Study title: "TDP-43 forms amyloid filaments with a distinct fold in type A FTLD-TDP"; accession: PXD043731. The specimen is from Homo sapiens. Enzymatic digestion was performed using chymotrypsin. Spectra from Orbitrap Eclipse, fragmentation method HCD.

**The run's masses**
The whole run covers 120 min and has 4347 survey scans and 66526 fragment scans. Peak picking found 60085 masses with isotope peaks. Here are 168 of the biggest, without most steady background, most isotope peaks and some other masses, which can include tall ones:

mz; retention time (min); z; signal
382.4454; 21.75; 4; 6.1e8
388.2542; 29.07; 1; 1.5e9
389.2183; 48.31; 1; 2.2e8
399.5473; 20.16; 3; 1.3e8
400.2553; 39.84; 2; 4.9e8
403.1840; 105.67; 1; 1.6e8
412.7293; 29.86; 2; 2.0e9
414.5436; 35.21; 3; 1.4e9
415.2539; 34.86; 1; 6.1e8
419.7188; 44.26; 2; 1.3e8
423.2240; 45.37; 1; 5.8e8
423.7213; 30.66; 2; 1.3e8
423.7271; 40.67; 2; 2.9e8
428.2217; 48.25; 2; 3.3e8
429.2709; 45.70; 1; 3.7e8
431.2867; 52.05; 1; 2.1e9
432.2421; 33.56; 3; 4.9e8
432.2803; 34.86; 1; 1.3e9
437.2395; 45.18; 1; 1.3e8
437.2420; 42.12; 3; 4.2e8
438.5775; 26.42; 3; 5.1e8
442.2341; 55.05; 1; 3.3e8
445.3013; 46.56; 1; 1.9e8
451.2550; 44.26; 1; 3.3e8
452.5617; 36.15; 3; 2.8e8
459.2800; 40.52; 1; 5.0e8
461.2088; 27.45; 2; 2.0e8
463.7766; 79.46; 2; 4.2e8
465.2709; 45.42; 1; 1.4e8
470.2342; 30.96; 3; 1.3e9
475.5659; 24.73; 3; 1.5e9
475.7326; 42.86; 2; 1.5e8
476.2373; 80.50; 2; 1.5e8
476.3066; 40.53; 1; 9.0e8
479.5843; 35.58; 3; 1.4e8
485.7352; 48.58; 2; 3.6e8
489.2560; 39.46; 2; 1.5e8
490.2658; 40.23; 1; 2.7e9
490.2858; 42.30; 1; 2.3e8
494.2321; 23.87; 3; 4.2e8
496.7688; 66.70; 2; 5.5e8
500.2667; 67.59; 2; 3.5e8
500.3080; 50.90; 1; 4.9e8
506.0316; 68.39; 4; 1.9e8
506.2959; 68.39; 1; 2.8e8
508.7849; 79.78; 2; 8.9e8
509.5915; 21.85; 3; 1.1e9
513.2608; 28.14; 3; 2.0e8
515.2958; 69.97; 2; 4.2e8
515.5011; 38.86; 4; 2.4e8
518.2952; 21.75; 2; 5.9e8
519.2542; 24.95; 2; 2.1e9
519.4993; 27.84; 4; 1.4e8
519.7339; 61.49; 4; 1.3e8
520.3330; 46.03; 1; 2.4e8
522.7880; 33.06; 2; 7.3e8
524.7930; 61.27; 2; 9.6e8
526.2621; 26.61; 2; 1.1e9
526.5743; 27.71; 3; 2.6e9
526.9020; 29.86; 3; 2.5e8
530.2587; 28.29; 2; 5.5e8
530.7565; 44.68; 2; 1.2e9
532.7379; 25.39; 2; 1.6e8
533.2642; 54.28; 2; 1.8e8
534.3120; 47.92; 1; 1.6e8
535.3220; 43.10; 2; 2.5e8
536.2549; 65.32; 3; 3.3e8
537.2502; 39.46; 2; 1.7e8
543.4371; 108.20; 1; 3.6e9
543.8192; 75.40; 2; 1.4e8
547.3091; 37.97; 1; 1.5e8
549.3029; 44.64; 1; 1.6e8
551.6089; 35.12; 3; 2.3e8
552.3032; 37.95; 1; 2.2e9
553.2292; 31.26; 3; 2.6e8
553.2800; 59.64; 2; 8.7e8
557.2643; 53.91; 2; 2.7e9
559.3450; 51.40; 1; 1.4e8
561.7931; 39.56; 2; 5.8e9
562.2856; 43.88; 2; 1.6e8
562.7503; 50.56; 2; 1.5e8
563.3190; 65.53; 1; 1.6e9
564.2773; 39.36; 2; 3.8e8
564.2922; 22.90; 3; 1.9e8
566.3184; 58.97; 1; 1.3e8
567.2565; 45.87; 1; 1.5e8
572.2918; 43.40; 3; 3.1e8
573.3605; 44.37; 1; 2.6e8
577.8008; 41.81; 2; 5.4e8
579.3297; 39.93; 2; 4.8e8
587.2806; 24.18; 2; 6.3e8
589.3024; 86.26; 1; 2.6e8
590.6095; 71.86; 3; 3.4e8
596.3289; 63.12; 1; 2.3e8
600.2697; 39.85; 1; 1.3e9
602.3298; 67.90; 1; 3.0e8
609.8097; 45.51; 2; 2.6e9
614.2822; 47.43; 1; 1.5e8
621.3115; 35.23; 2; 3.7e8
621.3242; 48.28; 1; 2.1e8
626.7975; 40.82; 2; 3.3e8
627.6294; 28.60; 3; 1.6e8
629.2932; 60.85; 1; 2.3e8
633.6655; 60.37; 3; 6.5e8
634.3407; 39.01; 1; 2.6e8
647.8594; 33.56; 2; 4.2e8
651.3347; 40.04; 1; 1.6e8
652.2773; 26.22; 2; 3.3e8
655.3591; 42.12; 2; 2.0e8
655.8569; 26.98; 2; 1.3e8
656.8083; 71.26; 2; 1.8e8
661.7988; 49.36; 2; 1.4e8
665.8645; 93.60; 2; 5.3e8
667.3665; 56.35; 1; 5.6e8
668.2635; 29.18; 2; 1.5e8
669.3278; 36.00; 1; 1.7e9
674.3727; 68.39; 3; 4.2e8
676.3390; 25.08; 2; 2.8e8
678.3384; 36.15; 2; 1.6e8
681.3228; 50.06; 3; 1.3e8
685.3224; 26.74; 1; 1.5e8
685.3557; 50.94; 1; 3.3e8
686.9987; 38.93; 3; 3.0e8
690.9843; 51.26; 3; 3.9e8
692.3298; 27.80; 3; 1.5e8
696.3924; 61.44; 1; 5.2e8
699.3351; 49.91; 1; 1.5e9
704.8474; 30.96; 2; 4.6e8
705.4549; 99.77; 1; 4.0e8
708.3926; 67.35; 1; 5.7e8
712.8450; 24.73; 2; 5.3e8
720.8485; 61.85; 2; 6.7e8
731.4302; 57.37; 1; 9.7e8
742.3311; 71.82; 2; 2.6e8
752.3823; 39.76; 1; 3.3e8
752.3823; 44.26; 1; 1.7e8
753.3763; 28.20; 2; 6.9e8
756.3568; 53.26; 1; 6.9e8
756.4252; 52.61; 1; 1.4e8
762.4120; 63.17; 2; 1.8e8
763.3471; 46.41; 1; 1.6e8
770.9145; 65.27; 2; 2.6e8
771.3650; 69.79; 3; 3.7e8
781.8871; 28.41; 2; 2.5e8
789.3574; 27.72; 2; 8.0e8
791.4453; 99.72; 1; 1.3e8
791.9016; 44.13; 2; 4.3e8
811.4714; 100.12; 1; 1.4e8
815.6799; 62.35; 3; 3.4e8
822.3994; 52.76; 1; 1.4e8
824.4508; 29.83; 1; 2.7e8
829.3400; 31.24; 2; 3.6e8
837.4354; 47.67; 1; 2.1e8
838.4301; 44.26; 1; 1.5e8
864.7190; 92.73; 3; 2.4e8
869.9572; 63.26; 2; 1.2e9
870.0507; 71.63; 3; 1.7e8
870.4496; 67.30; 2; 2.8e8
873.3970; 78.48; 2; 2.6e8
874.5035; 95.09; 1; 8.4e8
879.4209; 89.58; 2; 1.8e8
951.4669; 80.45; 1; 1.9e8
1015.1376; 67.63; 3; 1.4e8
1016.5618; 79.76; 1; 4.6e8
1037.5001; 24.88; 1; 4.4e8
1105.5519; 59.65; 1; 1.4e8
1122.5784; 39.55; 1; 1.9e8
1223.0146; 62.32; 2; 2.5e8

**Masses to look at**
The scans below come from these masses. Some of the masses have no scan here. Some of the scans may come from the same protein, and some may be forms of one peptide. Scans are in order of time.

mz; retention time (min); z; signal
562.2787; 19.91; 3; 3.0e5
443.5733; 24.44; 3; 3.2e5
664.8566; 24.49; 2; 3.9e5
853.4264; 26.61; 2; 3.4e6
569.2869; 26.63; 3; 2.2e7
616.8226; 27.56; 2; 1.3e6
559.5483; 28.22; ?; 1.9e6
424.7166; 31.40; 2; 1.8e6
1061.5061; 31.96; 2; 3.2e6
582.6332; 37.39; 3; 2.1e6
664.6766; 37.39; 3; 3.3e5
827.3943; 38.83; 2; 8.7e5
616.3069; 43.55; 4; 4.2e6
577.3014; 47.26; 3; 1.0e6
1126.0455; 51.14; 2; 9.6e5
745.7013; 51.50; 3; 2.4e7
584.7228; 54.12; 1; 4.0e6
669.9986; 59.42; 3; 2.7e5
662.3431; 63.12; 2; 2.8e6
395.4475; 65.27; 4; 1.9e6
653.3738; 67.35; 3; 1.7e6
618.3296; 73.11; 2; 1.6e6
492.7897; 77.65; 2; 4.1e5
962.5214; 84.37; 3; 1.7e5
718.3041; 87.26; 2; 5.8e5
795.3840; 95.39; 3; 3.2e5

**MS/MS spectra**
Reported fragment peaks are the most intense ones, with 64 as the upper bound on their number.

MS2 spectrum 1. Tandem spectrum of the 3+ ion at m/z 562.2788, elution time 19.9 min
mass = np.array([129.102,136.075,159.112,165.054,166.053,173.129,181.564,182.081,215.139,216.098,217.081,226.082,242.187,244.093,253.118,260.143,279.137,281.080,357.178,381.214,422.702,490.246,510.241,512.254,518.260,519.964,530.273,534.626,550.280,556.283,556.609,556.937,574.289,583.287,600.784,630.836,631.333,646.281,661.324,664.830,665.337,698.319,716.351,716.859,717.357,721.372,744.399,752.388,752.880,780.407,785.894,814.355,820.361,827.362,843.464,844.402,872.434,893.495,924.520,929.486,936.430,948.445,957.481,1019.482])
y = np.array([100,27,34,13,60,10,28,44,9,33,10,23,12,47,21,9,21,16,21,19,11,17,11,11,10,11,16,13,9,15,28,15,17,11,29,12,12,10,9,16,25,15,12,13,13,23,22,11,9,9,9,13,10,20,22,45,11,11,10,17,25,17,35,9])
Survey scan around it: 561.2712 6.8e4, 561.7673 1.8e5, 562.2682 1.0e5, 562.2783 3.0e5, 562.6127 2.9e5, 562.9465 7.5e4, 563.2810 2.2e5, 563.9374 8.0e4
Proposed sequence: NELKGTSKEDAMKAY
Certainty: high, 99%
Not ruled out: none
Ions assigned:
- immonium Y, 136.08
- y1, 182.08
- a2, 216.10
- b2-H2O, 226.08
- b2, 244.09
- y2, 253.12
- b3, 357.18
- y3, 381.21
- y4, 512.25
- precursor-NH3^3, 556.61
- y5, 583.29
- y11^2, 600.78
- y12^2, 664.83
- y12^2 M+1, 665.34
- y6, 698.32
- b13^2, 716.86
- b13^2 M+1, 717.36
- y13^2, 721.37
- y14^2, 785.89
- y7, 827.36

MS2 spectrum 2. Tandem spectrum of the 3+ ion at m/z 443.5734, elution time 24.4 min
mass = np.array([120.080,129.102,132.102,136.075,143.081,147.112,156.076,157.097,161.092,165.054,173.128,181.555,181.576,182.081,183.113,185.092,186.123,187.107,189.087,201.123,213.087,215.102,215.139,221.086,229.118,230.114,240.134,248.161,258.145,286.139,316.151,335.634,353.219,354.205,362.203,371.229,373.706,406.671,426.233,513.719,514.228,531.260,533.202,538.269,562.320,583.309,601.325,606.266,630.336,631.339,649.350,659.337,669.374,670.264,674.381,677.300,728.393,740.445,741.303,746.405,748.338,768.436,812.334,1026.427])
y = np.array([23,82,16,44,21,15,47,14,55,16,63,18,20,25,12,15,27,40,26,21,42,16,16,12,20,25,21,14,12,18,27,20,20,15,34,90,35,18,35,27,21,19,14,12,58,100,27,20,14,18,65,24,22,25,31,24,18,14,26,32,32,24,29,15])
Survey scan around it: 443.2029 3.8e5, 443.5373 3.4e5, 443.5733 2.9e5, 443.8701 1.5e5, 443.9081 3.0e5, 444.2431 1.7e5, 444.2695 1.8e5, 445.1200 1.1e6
Proposed sequence: KEIPDPSSINTK
Certainty: high, 99%
Not ruled out: none
Ions assigned:
- y1-H2O, 129.10
- y1, 147.11
- b2-H2O, 240.13
- y2, 248.16
- b2, 258.15
- b3-H2O, 353.22
- b3-NH3, 354.21
- y3, 362.20
- b3, 371.23
- y7^2, 373.71
- y5, 562.32
- b5, 583.31
- y6-H2O, 631.34
- y6, 649.35
- y7-H2O, 728.39
- y7, 746.41

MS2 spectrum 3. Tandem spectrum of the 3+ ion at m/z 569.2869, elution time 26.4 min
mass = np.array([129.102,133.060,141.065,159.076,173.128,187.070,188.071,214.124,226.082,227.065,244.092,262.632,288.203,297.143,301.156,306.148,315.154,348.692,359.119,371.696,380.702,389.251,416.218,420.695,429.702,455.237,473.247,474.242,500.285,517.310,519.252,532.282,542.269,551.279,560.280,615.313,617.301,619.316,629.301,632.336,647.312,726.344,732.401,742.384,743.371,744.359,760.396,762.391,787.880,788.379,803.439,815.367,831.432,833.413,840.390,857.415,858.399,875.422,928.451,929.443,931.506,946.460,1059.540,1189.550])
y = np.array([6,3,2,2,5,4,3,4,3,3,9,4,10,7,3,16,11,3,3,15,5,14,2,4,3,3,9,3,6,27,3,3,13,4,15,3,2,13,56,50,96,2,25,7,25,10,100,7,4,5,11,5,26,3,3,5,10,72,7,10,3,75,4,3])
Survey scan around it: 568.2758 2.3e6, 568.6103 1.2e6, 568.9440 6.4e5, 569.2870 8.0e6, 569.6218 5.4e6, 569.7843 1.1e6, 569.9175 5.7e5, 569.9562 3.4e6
Proposed sequence: SPNGKYLASAGEDQRL
Certainty: fairly high, 90%
Not ruled out: none
Ions assigned:
- internal-AS-H2O, 141.07
- internal-AS, 159.08
- internal-GE, 187.07
- internal-DQ, 244.09
- y2, 288.20
- b6-H2O^2, 315.15
- b7-H2O^2, 371.70
- b7^2, 380.70
- b8^2, 416.22
- y8-NH3^2, 429.70
- internal-PNGKY, 560.28
- a6, 619.32
- b6-H2O, 629.30
- b6, 647.31
- a7, 732.40
- b7-H2O, 742.38
- b7-NH3, 743.37
- b7, 760.40
- b15^2, 787.88
- y7, 788.38
- a8, 803.44
- b8, 831.43
- y8-H2O, 857.42
- y8-NH3, 858.40
- y8, 875.42
- y9-H2O, 928.45
- y9, 946.46
- y10, 1059.54

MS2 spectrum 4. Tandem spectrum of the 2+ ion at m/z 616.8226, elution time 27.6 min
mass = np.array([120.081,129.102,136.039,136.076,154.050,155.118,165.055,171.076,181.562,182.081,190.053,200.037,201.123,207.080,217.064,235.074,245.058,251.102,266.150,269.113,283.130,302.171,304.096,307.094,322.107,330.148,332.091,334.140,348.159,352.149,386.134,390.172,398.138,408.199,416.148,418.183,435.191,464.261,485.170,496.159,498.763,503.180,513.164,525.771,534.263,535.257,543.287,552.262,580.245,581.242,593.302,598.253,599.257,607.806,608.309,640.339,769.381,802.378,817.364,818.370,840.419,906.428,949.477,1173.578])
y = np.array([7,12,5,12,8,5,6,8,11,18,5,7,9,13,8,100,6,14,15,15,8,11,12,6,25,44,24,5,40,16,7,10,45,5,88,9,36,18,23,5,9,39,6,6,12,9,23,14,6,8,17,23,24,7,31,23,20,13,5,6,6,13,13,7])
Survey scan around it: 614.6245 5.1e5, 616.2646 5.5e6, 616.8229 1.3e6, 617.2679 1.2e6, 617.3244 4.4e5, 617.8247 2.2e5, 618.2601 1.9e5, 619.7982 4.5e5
Proposed sequence: RAVPTDEARAF
Certainty: fairly high, 90%
Not ruled out: none
Ions assigned:
- immonium F, 120.08
- y4, 464.26
- b9^2, 498.76
- b10-NH3^2, 525.77
- y5, 593.30
- precursor-NH3^2, 608.31
- b6, 640.34
- b7, 769.38
- b8, 840.42
- y8, 906.43

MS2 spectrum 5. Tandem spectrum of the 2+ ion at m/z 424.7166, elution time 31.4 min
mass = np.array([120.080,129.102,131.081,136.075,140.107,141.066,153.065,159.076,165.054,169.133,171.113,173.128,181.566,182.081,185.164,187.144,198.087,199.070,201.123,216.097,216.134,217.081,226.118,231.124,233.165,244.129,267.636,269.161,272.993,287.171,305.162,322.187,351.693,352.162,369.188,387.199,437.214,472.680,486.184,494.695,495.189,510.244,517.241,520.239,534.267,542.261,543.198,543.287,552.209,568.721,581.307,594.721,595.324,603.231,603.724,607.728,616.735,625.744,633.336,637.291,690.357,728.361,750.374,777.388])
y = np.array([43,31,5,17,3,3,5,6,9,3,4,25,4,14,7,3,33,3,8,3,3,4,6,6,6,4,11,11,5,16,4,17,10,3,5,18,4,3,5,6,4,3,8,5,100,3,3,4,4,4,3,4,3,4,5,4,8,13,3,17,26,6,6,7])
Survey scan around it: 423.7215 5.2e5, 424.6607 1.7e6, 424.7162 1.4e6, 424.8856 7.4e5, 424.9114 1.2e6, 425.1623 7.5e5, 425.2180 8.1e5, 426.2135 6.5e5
Proposed sequence: ASGVPDRF
Certainty: high, 99%
Not ruled out: none
Ions assigned:
- immonium F, 120.08
- a2, 131.08
- b2-H2O, 141.07
- b2, 159.08
- b3-H2O, 198.09
- b3, 216.10
- internal-SGV-H2O, 226.12
- internal-SGV, 244.13
- y4^2, 267.64
- y2-NH3, 305.16
- y2, 322.19
- internal-PDR, 369.19
- y3, 437.21
- y4-NH3, 517.24
- y4, 534.27
- y5, 633.34
- y6, 690.36
- y7, 777.39

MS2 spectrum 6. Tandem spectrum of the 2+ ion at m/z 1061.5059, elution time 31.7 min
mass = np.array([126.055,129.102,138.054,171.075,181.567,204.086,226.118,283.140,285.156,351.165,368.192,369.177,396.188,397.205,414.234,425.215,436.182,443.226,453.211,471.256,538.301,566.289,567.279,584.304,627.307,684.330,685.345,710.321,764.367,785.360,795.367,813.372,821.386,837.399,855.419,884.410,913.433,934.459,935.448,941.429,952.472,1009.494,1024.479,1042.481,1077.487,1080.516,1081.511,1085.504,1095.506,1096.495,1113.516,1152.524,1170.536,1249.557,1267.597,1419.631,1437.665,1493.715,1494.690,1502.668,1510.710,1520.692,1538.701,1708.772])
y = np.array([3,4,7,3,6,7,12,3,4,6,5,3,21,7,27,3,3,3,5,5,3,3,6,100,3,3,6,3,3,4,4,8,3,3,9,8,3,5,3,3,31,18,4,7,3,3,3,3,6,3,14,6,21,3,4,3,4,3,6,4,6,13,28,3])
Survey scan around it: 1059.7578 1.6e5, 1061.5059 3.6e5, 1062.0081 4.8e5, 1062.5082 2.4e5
Proposed sequence: AGEKGPSGEAGTAGPP(+15.99)GTP(+15.99)GPQGL
Certainty: medium, 75%
Not ruled out: none
Ions assigned:
- internal-P(+15.99)G, 171.08
- internal-PQ, 226.12
- internal-GPQ, 283.14
- b4-H2O, 368.19
- b4-NH3, 369.18
- internal-P(+15.99)GPQ, 396.19
- y4-NH3, 397.21
- y4, 414.23
- b5-H2O, 425.22
- b5, 443.23
- internal-P(+15.99)GPQG, 453.21
- y5, 471.26
- y6-NH3, 567.28
- y6, 584.30
- b7, 627.31
- b8, 684.33
- y7, 685.35
- b17-H2O^2, 710.32
- b9-H2O, 795.37
- b9, 813.37
- y9, 855.42
- b10, 884.41
- a11, 913.43
- y10-H2O, 934.46
- y10-NH3, 935.45
- b11, 941.43
- y10, 952.47
- y11, 1009.49
- b12, 1042.48
- b13-H2O, 1095.51
- b13-NH3, 1096.50
- b13, 1113.52
- b14-H2O, 1152.52
- b14, 1170.54
- b15, 1267.60
- b17, 1437.67
- a18, 1510.71
- b18-H2O, 1520.69
- b18, 1538.70
- b20, 1708.77

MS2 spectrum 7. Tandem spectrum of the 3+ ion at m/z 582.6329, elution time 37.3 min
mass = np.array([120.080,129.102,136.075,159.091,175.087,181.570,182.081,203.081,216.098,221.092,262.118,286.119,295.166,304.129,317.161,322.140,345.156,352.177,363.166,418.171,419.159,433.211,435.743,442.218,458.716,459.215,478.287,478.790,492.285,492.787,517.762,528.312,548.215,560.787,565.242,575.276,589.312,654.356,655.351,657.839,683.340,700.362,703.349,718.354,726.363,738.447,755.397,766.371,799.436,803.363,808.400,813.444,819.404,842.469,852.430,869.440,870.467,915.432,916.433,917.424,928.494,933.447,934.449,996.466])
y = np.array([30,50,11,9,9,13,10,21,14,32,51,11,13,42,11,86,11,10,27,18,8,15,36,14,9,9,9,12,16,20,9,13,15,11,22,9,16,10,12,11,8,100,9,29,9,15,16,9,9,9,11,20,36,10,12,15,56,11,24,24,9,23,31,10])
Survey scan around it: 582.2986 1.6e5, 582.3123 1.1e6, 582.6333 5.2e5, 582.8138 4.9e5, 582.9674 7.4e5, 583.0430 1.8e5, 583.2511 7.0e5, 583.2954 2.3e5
Proposed sequence: KQATVGDINTERPGM(+15.99)L
Certainty: fairly high, 85%
Not ruled out: none
Ions assigned:
- b2-H2O^2, 120.08
- y4, 433.21
- y8-NH3^2, 458.72
- y8-NH3^2 M+1, 459.22
- b5, 528.31
- y5, 589.31
- y6-CH4SO, 654.36
- b7-NH3, 683.34
- b7, 700.36
- y6, 718.35
- b8, 813.44
- y7, 819.40
- y8-H2O, 915.43
- y8, 933.45

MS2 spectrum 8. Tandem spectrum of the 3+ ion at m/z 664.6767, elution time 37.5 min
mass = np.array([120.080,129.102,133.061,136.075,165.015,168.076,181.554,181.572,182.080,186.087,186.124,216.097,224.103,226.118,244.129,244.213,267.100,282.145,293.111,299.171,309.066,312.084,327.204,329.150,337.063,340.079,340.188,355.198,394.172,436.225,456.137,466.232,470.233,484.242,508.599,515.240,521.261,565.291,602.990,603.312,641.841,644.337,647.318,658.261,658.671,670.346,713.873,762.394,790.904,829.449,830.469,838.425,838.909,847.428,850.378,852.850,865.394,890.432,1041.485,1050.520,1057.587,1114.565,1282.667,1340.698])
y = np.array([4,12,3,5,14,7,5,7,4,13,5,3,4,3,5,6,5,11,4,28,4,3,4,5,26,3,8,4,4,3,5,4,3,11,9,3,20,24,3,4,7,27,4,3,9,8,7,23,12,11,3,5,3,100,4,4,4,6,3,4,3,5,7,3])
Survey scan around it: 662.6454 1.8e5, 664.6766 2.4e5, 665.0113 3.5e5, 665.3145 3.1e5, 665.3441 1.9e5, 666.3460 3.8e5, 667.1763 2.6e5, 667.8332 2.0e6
Proposed sequence: QGLP(+15.99)GPSGPAGEVGKP(+15.99)GERGL
Certainty: medium, 75%
Not ruled out: none
Ions assigned:
- b2-H2O, 168.08
- b2, 186.09
- internal-GK, 186.12
- internal-GPA, 226.12
- b3-NH3, 282.15
- b3, 299.17
- y18^3, 565.29
- y13^2, 641.84
- y6, 644.34
- precursor-H2O^3, 658.67
- y14^2, 670.35
- y15^2, 713.87
- y16^2, 762.39
- y17^2, 790.90
- y8, 829.45
- y18-H2O^2, 838.43
- y18-NH3^2, 838.91
- y18^2, 847.43
- y11, 1114.57
- y13, 1282.67

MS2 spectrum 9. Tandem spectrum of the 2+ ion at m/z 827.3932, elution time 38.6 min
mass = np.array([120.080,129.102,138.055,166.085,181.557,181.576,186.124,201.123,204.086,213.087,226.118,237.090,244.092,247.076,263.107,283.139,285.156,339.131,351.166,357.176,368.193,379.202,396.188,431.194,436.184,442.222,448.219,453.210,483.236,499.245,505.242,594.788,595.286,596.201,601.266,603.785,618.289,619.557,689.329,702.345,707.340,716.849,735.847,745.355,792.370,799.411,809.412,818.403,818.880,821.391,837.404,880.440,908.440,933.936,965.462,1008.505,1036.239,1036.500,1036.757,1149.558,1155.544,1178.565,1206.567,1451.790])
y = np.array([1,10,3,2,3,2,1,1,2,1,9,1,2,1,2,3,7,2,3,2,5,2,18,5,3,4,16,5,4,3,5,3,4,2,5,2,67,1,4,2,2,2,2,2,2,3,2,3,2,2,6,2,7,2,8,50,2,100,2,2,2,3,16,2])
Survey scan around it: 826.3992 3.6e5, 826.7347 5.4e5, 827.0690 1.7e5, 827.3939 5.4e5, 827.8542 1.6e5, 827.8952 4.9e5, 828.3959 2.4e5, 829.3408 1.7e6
Proposed sequence: MGPRGPP(+15.99)GAAGAP(+15.99)GPQGF
Certainty: medium, 70%
Not ruled out: none
Ions assigned:
- immonium F, 120.08
- y1, 166.09
- internal-PQ, 226.12
- internal-GPQ, 283.14
- y3, 351.17
- internal-P(+15.99)GPQ, 396.19
- y4-NH3, 431.19
- b4, 442.22
- y4, 448.22
- internal-P(+15.99)GPQG, 453.21
- b11^2, 483.24
- b5, 499.25
- y5, 505.24
- b14-H2O^2, 594.79
- b14-H2O^2 M+1, 595.29
- y6-NH3, 601.27
- b14^2, 603.79
- y6, 618.29
- y7, 689.33
- b16-H2O^2, 707.34
- b17-H2O^2, 735.85
- a9, 809.41
- precursor-NH3^2, 818.88
- b9, 837.40
- b10, 908.44
- b11, 965.46
- a12, 1008.51
- b12, 1036.50
- b13, 1149.56
- y13, 1155.54
- b14, 1206.57

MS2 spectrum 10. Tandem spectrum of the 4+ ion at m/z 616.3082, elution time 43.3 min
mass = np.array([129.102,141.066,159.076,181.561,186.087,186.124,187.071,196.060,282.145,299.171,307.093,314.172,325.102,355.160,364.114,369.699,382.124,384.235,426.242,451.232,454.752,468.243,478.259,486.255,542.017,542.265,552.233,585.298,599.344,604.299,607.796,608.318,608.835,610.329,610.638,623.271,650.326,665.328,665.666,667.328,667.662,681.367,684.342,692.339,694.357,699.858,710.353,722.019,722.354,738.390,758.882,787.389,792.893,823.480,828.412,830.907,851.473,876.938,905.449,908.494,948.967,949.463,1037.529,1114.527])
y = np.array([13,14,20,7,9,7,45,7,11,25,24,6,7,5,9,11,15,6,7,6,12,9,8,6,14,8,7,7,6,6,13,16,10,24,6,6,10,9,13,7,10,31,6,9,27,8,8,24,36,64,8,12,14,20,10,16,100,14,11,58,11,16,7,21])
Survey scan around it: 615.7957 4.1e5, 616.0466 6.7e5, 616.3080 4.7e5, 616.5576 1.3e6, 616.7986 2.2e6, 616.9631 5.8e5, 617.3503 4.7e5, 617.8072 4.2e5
Proposed sequence: QGLP(+15.99)GPSGPAGEVGKP(+15.99)GERGLHGEF
Certainty: medium, 70%
Not ruled out: none
Ions assigned:
- b2, 186.09
- b3-NH3, 282.15
- b3, 299.17
- internal-P(+15.99)GPS, 355.16
- b5-H2O, 451.23
- y12^2, 650.33
- y20^3, 665.33
- y20^3 M+1, 665.67
- y21^3, 684.34
- b8-H2O, 692.34
- y13^2, 699.86
- b8, 710.35
- y22^3, 722.02
- y22^3 M+1, 722.35
- y15^2, 792.89
- y16^2, 828.41
- y17^2, 876.94
- y18^2, 905.45
- y19^2, 948.97
- y19^2 M+1, 949.46
- y10, 1114.53

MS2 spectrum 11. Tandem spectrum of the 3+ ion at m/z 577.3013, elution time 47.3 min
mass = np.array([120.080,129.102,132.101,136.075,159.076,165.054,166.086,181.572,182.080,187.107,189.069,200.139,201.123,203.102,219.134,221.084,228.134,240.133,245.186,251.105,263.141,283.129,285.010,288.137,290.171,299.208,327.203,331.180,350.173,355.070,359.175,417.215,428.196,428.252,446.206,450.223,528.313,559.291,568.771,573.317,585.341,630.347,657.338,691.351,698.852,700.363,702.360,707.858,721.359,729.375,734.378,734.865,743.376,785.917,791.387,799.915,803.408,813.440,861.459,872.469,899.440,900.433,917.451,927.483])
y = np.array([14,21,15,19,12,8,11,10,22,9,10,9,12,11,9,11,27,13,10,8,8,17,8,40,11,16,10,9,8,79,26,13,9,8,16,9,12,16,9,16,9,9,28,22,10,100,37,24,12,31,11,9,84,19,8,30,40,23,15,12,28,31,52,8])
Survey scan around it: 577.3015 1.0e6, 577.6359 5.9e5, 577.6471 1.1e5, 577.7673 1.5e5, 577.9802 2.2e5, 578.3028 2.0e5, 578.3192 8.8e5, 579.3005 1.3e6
Relative to scan 7, this peptide measures about 15.99 Da lighter. Shared peaks include scan 7's b5, b7 and b8. Shifted by that mass: scan 7's y4 to 417.22, y5 to 573.32, y6 to 702.36, y7 to 803.41, y8 to 917.45.
Proposed sequence: KQATVGDINTERPGML
Certainty: high, 99%
Not ruled out: none
Ions assigned:
- b2-H2O^2, 120.08
- y1, 132.10
- internal-GM, 189.07
- internal-IN-CO, 200.14
- internal-TV, 201.12
- internal-IN, 228.13
- b2-NH3, 240.13
- y2, 263.14
- y4, 417.22
- y8-H2O^2, 450.22
- b5, 528.31
- y5, 573.32
- b6, 585.34
- b12^2, 657.34
- b7, 700.36
- y6, 702.36
- b14^2, 734.38
- b15-NH3^2, 791.39
- y7, 803.41
- b8, 813.44
- y8-H2O, 899.44
- y8-NH3, 900.43
- y8, 917.45
- b9, 927.48

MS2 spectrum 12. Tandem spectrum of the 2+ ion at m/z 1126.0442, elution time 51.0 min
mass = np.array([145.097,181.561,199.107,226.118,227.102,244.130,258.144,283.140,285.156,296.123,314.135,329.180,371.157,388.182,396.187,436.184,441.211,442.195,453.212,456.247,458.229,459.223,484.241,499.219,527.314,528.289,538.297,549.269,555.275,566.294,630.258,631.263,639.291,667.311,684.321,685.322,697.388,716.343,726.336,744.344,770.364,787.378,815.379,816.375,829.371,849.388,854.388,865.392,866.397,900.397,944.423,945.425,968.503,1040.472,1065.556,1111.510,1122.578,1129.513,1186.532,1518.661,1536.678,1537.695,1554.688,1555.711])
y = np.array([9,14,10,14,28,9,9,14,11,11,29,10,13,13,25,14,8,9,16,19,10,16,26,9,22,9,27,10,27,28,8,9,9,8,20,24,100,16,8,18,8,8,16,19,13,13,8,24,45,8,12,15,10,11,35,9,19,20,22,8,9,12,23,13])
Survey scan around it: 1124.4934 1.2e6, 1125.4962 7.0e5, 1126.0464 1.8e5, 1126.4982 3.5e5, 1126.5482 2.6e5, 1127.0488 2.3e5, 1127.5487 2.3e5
Proposed sequence: not identified

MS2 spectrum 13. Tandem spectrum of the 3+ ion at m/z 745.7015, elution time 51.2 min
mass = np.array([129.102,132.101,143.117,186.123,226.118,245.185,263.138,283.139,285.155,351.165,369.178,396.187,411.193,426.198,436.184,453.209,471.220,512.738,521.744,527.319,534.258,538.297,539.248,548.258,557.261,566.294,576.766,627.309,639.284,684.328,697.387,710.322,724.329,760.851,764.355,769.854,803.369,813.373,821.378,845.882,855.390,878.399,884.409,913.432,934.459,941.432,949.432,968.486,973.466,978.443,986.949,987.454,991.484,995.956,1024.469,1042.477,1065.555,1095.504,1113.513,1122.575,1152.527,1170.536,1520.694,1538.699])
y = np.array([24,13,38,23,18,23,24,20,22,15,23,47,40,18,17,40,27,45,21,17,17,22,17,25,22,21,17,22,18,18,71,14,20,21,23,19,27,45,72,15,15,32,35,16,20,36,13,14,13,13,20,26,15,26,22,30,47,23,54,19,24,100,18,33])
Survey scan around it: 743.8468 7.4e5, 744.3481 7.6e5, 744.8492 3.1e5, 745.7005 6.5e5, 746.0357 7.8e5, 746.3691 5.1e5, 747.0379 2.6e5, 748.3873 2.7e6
Proposed sequence: AGEKGPSGEAGTAGPP(+15.99)GTP(+15.99)GPQGLL
Certainty: medium, 70%
Not ruled out: none
Ions assigned:
- y1, 132.10
- internal-KG, 186.12
- internal-PQ, 226.12
- y2, 245.19
- internal-GPQ, 283.14
- b4-NH3, 369.18
- internal-P(+15.99)GPQ, 396.19
- b5-NH3, 426.20
- internal-P(+15.99)GPQG, 453.21
- b11^2, 471.22
- b12-H2O^2, 512.74
- b12^2, 521.74
- y5, 527.32
- internal-PP(+15.99)GTP(+15.99)G, 539.25
- b13-H2O^2, 548.26
- b13^2, 557.26
- internal-P(+15.99)GPQGL, 566.29
- b14-H2O^2, 576.77
- b7, 627.31
- b8, 684.33
- y7, 697.39
- b17-H2O^2, 710.32
- b18-H2O^2, 760.85
- b18^2, 769.85
- b9, 813.37
- b20-H2O^2, 845.88
- b10, 884.41
- a11, 913.43
- b11, 941.43
- b23-H2O^2, 986.95
- b23-H2O^2 M+1, 987.45
- b23^2, 995.96
- b12-H2O, 1024.47
- b12, 1042.48
- y11, 1065.56
- b13-H2O, 1095.50
- b13, 1113.51
- y12, 1122.58
- b14-H2O, 1152.53
- b14, 1170.54
- b18-H2O, 1520.69
- b18, 1538.70

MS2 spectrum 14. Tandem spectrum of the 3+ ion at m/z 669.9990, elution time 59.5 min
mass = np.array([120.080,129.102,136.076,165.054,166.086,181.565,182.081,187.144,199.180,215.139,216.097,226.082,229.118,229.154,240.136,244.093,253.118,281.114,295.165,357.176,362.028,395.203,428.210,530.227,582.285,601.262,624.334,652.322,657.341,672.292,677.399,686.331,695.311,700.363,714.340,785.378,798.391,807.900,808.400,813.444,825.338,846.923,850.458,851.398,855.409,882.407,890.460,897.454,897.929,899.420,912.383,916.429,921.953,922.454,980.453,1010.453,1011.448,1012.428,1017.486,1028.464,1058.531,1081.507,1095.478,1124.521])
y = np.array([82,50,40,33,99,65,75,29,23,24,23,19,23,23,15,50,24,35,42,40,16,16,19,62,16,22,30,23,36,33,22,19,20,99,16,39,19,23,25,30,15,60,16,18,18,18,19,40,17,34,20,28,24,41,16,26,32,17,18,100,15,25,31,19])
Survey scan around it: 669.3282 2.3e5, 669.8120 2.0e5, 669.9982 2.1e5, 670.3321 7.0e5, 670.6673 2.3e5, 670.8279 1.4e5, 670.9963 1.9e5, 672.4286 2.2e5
Compared with scan 7, this peptide measures about 262.10 Da heavier. The peaks in common include that scan's b7 and b8. Shifted by that mass: that scan's y4 to 695.31 (y6 here), y5 to 851.40 (y7 here), y6 to 980.45 (y8 here), y7 to 1081.51 (y9 here).
Proposed sequence: KQATVGDINTERPGM(+15.99)LDF
Certainty: fairly high, 95%
Not ruled out: none
Ions assigned:
- b2-H2O^2, 120.08
- y1, 166.09
- b2-NH3, 240.14
- y2, 281.11
- internal-PGM(+15.99)LD, 530.23
- b12^2, 657.34
- y6, 695.31
- b7, 700.36
- b15^2, 807.90
- b15^2 M+1, 808.40
- b8, 813.44
- y7, 851.40
- b17^2, 921.95
- b17^2 M+1, 922.45
- y8, 980.45
- y9, 1081.51

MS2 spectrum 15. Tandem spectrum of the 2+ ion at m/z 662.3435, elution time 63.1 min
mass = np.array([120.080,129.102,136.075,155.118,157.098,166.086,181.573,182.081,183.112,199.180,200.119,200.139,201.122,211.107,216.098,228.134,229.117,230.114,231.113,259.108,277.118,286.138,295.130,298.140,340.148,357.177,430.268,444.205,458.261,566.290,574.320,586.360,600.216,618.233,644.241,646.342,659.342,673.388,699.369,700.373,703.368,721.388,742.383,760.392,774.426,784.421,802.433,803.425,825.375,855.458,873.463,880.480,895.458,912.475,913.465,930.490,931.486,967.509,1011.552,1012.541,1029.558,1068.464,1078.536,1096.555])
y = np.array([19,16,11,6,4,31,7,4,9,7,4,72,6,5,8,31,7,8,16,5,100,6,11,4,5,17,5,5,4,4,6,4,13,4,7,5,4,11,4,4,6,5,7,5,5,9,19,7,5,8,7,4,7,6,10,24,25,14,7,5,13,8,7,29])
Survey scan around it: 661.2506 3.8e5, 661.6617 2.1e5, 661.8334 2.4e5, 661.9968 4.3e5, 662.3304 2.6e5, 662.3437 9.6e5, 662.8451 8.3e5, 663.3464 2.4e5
Proposed sequence: NLESKSTIGVEF
Certainty: high, 99%
Not ruled out: none
Ions assigned:
- immonium F, 120.08
- internal-GV-CO, 129.10
- internal-GV, 157.10
- y1, 166.09
- a2, 200.14
- internal-VE-CO, 201.12
- b2-NH3, 211.11
- b2, 228.13
- internal-VE, 229.12
- y2-H2O, 277.12
- internal-GVE, 286.14
- y2, 295.13
- b3-NH3, 340.15
- b3, 357.18
- internal-KSTI, 430.27
- b4, 444.21
- internal-LESK, 458.26
- b6, 659.34
- b7-H2O, 742.38
- b7, 760.39
- b8-H2O, 855.46
- b8, 873.46
- y8, 880.48
- b9-H2O, 912.48
- b9-NH3, 913.47
- b9, 930.49
- b9 M+1, 931.49
- y9, 967.51
- b10-H2O, 1011.55
- b10-NH3, 1012.54
- b10, 1029.56
- y10-H2O, 1078.54
- y10, 1096.56

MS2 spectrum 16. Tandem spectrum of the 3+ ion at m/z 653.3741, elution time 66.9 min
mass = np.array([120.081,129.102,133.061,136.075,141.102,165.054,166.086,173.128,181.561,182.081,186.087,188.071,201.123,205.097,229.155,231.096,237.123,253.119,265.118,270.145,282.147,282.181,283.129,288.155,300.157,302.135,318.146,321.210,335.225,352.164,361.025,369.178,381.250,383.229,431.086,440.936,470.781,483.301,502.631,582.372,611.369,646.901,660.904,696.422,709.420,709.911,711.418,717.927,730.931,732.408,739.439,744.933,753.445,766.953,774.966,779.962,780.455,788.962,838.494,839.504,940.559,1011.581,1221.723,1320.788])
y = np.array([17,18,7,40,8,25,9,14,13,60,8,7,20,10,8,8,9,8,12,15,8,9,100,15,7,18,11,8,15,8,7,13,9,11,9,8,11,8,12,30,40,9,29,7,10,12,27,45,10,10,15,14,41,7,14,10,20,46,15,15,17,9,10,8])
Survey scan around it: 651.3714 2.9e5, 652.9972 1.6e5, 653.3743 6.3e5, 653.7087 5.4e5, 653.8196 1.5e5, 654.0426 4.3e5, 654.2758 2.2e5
Proposed sequence: VRNLVEKTPALVNAAVTY
Certainty: high, 99%
Not ruled out: none
Ions assigned:
- b2-NH3^2, 120.08
- immonium Y, 136.08
- internal-VT-CO, 173.13
- y1, 182.08
- internal-NA, 186.09
- internal-VT, 201.12
- y2-H2O, 265.12
- internal-TPA, 270.15
- internal-PAL, 282.18
- y2, 283.13
- internal-PALV, 381.25
- internal-TPAL, 383.23
- b8^2, 470.78
- b4, 483.30
- b5, 582.37
- b11^2, 611.37
- b12^2, 660.90
- b13-NH3^2, 709.42
- b6, 711.42
- b13^2, 717.93
- b14-NH3^2, 744.93
- b14^2, 753.45
- b15-H2O^2, 779.96
- b15-NH3^2, 780.46
- b15^2, 788.96
- b16^2, 838.49
- b7, 839.50
- b8, 940.56
- b11, 1221.72
- b12, 1320.79

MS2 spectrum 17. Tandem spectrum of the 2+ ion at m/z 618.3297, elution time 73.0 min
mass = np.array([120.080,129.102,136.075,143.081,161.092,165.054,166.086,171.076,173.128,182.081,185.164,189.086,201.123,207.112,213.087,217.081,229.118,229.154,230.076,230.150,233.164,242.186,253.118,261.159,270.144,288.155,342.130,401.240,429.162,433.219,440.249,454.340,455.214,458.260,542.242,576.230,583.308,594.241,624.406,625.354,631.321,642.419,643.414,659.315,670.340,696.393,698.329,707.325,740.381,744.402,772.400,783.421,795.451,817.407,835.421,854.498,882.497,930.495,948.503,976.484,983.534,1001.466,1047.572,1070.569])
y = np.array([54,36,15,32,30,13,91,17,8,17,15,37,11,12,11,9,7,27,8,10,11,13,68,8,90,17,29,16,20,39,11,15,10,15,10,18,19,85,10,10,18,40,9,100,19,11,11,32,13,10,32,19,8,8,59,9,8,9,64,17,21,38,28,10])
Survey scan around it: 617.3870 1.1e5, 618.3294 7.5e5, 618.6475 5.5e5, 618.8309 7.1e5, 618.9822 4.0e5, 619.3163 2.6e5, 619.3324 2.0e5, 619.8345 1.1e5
Proposed sequence: STVIKLPDESF
Certainty: high, 99%
Not ruled out: none
Ions assigned:
- immonium F, 120.08
- a2, 161.09
- y1, 166.09
- b2-H2O, 171.08
- internal-TV-CO, 173.13
- b2, 189.09
- internal-TV, 201.12
- internal-PD, 213.09
- internal-ES, 217.08
- internal-IK, 242.19
- y2, 253.12
- b3-H2O, 270.14
- b3, 288.16
- internal-PDE, 342.13
- b4, 401.24
- internal-PDES, 429.16
- internal-VIKL, 454.34
- internal-LPDE, 455.21
- y5-H2O, 576.23
- y5, 594.24
- b6-H2O, 624.41
- b6, 642.42
- y6, 707.33
- y7-H2O, 817.41
- y7, 835.42
- b8, 854.50
- y8-H2O, 930.50
- y8, 948.50
- b9, 983.53
- y9, 1047.57
- b10, 1070.57

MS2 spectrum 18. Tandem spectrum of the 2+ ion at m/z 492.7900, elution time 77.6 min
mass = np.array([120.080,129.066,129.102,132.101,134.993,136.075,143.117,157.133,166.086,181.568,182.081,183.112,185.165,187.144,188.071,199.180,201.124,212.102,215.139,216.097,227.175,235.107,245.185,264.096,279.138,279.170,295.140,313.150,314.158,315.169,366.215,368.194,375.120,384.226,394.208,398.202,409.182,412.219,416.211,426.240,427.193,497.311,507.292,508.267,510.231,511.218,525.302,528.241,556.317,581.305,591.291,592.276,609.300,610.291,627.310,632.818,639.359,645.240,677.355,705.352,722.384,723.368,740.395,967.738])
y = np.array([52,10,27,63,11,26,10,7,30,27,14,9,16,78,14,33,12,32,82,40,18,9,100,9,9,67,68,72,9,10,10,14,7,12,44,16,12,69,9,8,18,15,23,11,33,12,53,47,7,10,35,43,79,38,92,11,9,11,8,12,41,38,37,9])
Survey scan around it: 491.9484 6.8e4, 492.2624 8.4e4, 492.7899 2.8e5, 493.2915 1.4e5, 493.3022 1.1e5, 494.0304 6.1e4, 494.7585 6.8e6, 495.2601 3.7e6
Proposed sequence: TNPNTVIIL
Certainty: high, 99%
Not ruled out: none
Ions assigned:
- y1, 132.10
- internal-TV-H2O, 183.11
- internal-TV, 201.12
- internal-NP, 212.10
- b2, 216.10
- y2-H2O, 227.18
- y2, 245.19
- b3-H2O, 295.14
- b3, 313.15
- b4-H2O, 409.18
- internal-PNTV, 412.22
- b4, 427.19
- b5-H2O, 510.23
- b5-NH3, 511.22
- internal-PNTVI, 525.30
- b5, 528.24
- b6-H2O, 609.30
- b6, 627.31
- b7-H2O, 722.38
- b7-NH3, 723.37
- b7, 740.40

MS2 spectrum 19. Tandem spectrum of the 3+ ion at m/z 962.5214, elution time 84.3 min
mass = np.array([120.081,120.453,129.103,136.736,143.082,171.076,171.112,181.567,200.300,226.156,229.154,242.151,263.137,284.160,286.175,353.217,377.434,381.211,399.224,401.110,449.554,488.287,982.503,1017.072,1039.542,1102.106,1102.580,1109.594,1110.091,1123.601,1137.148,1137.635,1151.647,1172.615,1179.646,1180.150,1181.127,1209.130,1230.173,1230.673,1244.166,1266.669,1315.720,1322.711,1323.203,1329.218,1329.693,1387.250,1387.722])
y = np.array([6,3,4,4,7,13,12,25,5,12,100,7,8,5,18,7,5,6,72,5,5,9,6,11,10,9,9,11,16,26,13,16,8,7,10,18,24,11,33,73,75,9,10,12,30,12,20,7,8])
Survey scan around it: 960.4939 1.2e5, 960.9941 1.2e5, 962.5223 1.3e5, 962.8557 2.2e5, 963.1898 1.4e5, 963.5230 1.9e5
Proposed sequence: LGAP(+15.99)GILGLP(+15.99)GSRGERGLP(+15.99)GVAGAVGEP(+15.99)GPL
Certainty: very low, 35%
Not ruled out: none
Ions assigned:
- internal-P(+15.99)G-CO, 143.08
- internal-P(+15.99)G, 171.08
- b2, 171.11
- y2, 229.15
- b3, 242.15
- internal-P(+15.99)GI, 284.16
- y3, 286.18
- y4-H2O, 381.21
- y4, 399.22
- y12, 1039.54
- y25-NH3^2, 1172.62
- b26^2, 1179.65
- b26^2 M+1, 1180.15
- y25^2, 1181.13
- b27^2, 1244.17
- b29^2, 1329.22

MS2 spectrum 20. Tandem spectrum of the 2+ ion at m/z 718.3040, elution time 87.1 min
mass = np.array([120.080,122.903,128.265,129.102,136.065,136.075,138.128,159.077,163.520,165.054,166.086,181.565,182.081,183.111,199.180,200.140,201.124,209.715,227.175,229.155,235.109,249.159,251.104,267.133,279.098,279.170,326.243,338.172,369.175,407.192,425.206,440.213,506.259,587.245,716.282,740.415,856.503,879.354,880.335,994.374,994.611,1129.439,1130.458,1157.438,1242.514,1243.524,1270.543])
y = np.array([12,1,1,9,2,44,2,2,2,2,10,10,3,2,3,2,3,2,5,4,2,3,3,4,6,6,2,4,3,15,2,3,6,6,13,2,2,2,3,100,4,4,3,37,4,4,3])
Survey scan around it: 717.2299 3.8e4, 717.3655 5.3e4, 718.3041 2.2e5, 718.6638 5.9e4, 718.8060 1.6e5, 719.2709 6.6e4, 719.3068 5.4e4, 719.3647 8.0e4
Proposed sequence: (+42.01)-GTRDDEYDYLF
Certainty: high, 99%
Not ruled out: none
Ions assigned:
- immonium F, 120.08
- immonium Y, 136.08
- y1, 166.09
- internal-YD-CO, 251.10
- internal-YD, 279.10
- y2, 279.17
- b5, 587.25
- b6, 716.28
- b7, 879.35
- b8, 994.37
- a9, 1129.44
- b9, 1157.44
- b10, 1270.54

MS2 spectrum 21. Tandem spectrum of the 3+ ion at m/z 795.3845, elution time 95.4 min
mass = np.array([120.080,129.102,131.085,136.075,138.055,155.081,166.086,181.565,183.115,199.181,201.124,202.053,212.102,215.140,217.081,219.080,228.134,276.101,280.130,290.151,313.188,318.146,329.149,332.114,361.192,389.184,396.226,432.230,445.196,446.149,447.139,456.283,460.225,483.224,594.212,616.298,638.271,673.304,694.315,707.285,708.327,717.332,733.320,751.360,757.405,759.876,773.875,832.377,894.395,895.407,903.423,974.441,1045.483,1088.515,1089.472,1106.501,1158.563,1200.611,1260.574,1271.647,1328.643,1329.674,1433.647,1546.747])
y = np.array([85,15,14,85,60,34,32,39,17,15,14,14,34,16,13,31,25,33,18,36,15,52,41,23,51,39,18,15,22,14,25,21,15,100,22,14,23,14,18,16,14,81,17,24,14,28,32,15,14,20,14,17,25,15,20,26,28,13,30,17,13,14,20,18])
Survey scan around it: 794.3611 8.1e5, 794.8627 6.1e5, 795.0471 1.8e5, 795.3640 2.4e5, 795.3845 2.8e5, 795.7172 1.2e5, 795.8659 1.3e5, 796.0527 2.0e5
Proposed sequence: AM(+15.99)GIAGTDVAKEASDIILTDDNF at M+1
Certainty: high, 99%
Not ruled out: none
Ions assigned:
- immonium F, 120.08
- b2-CH4SO, 155.08
- y1, 166.09
- b3-CH4SO, 212.10
- b2, 219.08
- b3, 276.10
- y2, 280.13
- internal-M(+15.99)GI, 318.15
- a4, 361.19
- b4, 389.18
- b5-CH4SO, 396.23
- a5, 432.23
- internal-LTDD, 445.20
- internal-TDDN, 446.15
- b5, 460.23
- y5-NH3, 594.21
- b13^2, 616.30
- y6-NH3, 707.29
- b15-H2O^2, 708.33
- b15^2, 717.33
- b8, 733.32
- b16^2, 773.88
- b9, 832.38
- b10, 903.42
- b15, 1433.65
- b16, 1546.75

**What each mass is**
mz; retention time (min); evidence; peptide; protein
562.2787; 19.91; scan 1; NELKGTSKEDAMKAY; DBI
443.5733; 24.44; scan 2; KEIPDPSSINTK; ATP2B2
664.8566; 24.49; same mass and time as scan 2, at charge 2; KEIPDPSSINTK; ATP2B2
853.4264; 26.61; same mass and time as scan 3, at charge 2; SPNGKYLASAGEDQRL; -
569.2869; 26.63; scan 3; SPNGKYLASAGEDQRL; -
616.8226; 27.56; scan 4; RAVPTDEARAF; RAB11B (or a close relative)
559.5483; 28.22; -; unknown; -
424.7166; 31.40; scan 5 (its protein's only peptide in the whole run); ASGVPDRF; IGKV2D-28 (or a close relative) (rests on one peptide)
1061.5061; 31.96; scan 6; AGEKGPSGEAGTAGPP(+15.99)GTP(+15.99)GPQGL (uncertain); COL1A2, if the peptide is right
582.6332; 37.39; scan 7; KQATVGDINTERPGM(+15.99)L; DBI
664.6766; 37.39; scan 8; QGLP(+15.99)GPSGPAGEVGKP(+15.99)GERGL (uncertain); COL1A2, if the peptide is right
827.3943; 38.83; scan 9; MGPRGPP(+15.99)GAAGAP(+15.99)GPQGF (uncertain); COL1A2, if the peptide is right
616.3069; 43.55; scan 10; QGLP(+15.99)GPSGPAGEVGKP(+15.99)GERGLHGEF (uncertain); COL1A2, if the peptide is right
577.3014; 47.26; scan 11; KQATVGDINTERPGML; DBI
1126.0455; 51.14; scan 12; unknown; -
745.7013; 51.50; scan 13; AGEKGPSGEAGTAGPP(+15.99)GTP(+15.99)GPQGLL (uncertain); COL1A2, if the peptide is right
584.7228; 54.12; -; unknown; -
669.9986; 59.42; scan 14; KQATVGDINTERPGM(+15.99)LDF; DBI
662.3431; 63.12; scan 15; NLESKSTIGVEF; RAB11B (or a close relative)
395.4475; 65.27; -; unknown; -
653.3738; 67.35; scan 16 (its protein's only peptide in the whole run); VRNLVEKTPALVNAAVTY; ATP5MGL (or a close relative) (rests on one peptide)
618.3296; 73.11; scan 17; STVIKLPDESF; ATP2B2
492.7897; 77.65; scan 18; TNPNTVIIL; RAB14
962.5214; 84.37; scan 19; LGAP(+15.99)GILGLP(+15.99)GSRGERGLP(+15.99)GVAGAVGEP(+15.99)GPL (only a guess); COL1A2, if the peptide is right
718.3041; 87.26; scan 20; (+42.01)-GTRDDEYDYLF; RAB11B (or a close relative)
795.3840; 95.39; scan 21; AM(+15.99)GIAGTDVAKEASDIILTDDNF at M+1; ATP2B2 (or a close relative)

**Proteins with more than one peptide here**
- Scans 1, 7, 11 and 14: 3 peptides of Acyl-CoA-binding protein (DBI, P07108). These scans cover residues 33-50 and 60-74 of its 87 residues.
- Scans 2, 17 and 21: 3 peptides of Plasma membrane calcium-transporting ATPase 2 (ATP2B2, Q01814). These scans cover residues 522-533, 610-620 and 836-858 of its 1243 residues. 1 of the peptides could also come from a close relative.
- Scans 4, 15 and 20: 3 peptides of Ras-related protein Rab-11B (RAB11B, Q15907). These scans cover residues 2-12, 37-48 and 132-142 of its 218 residues. Each could also come from a close relative.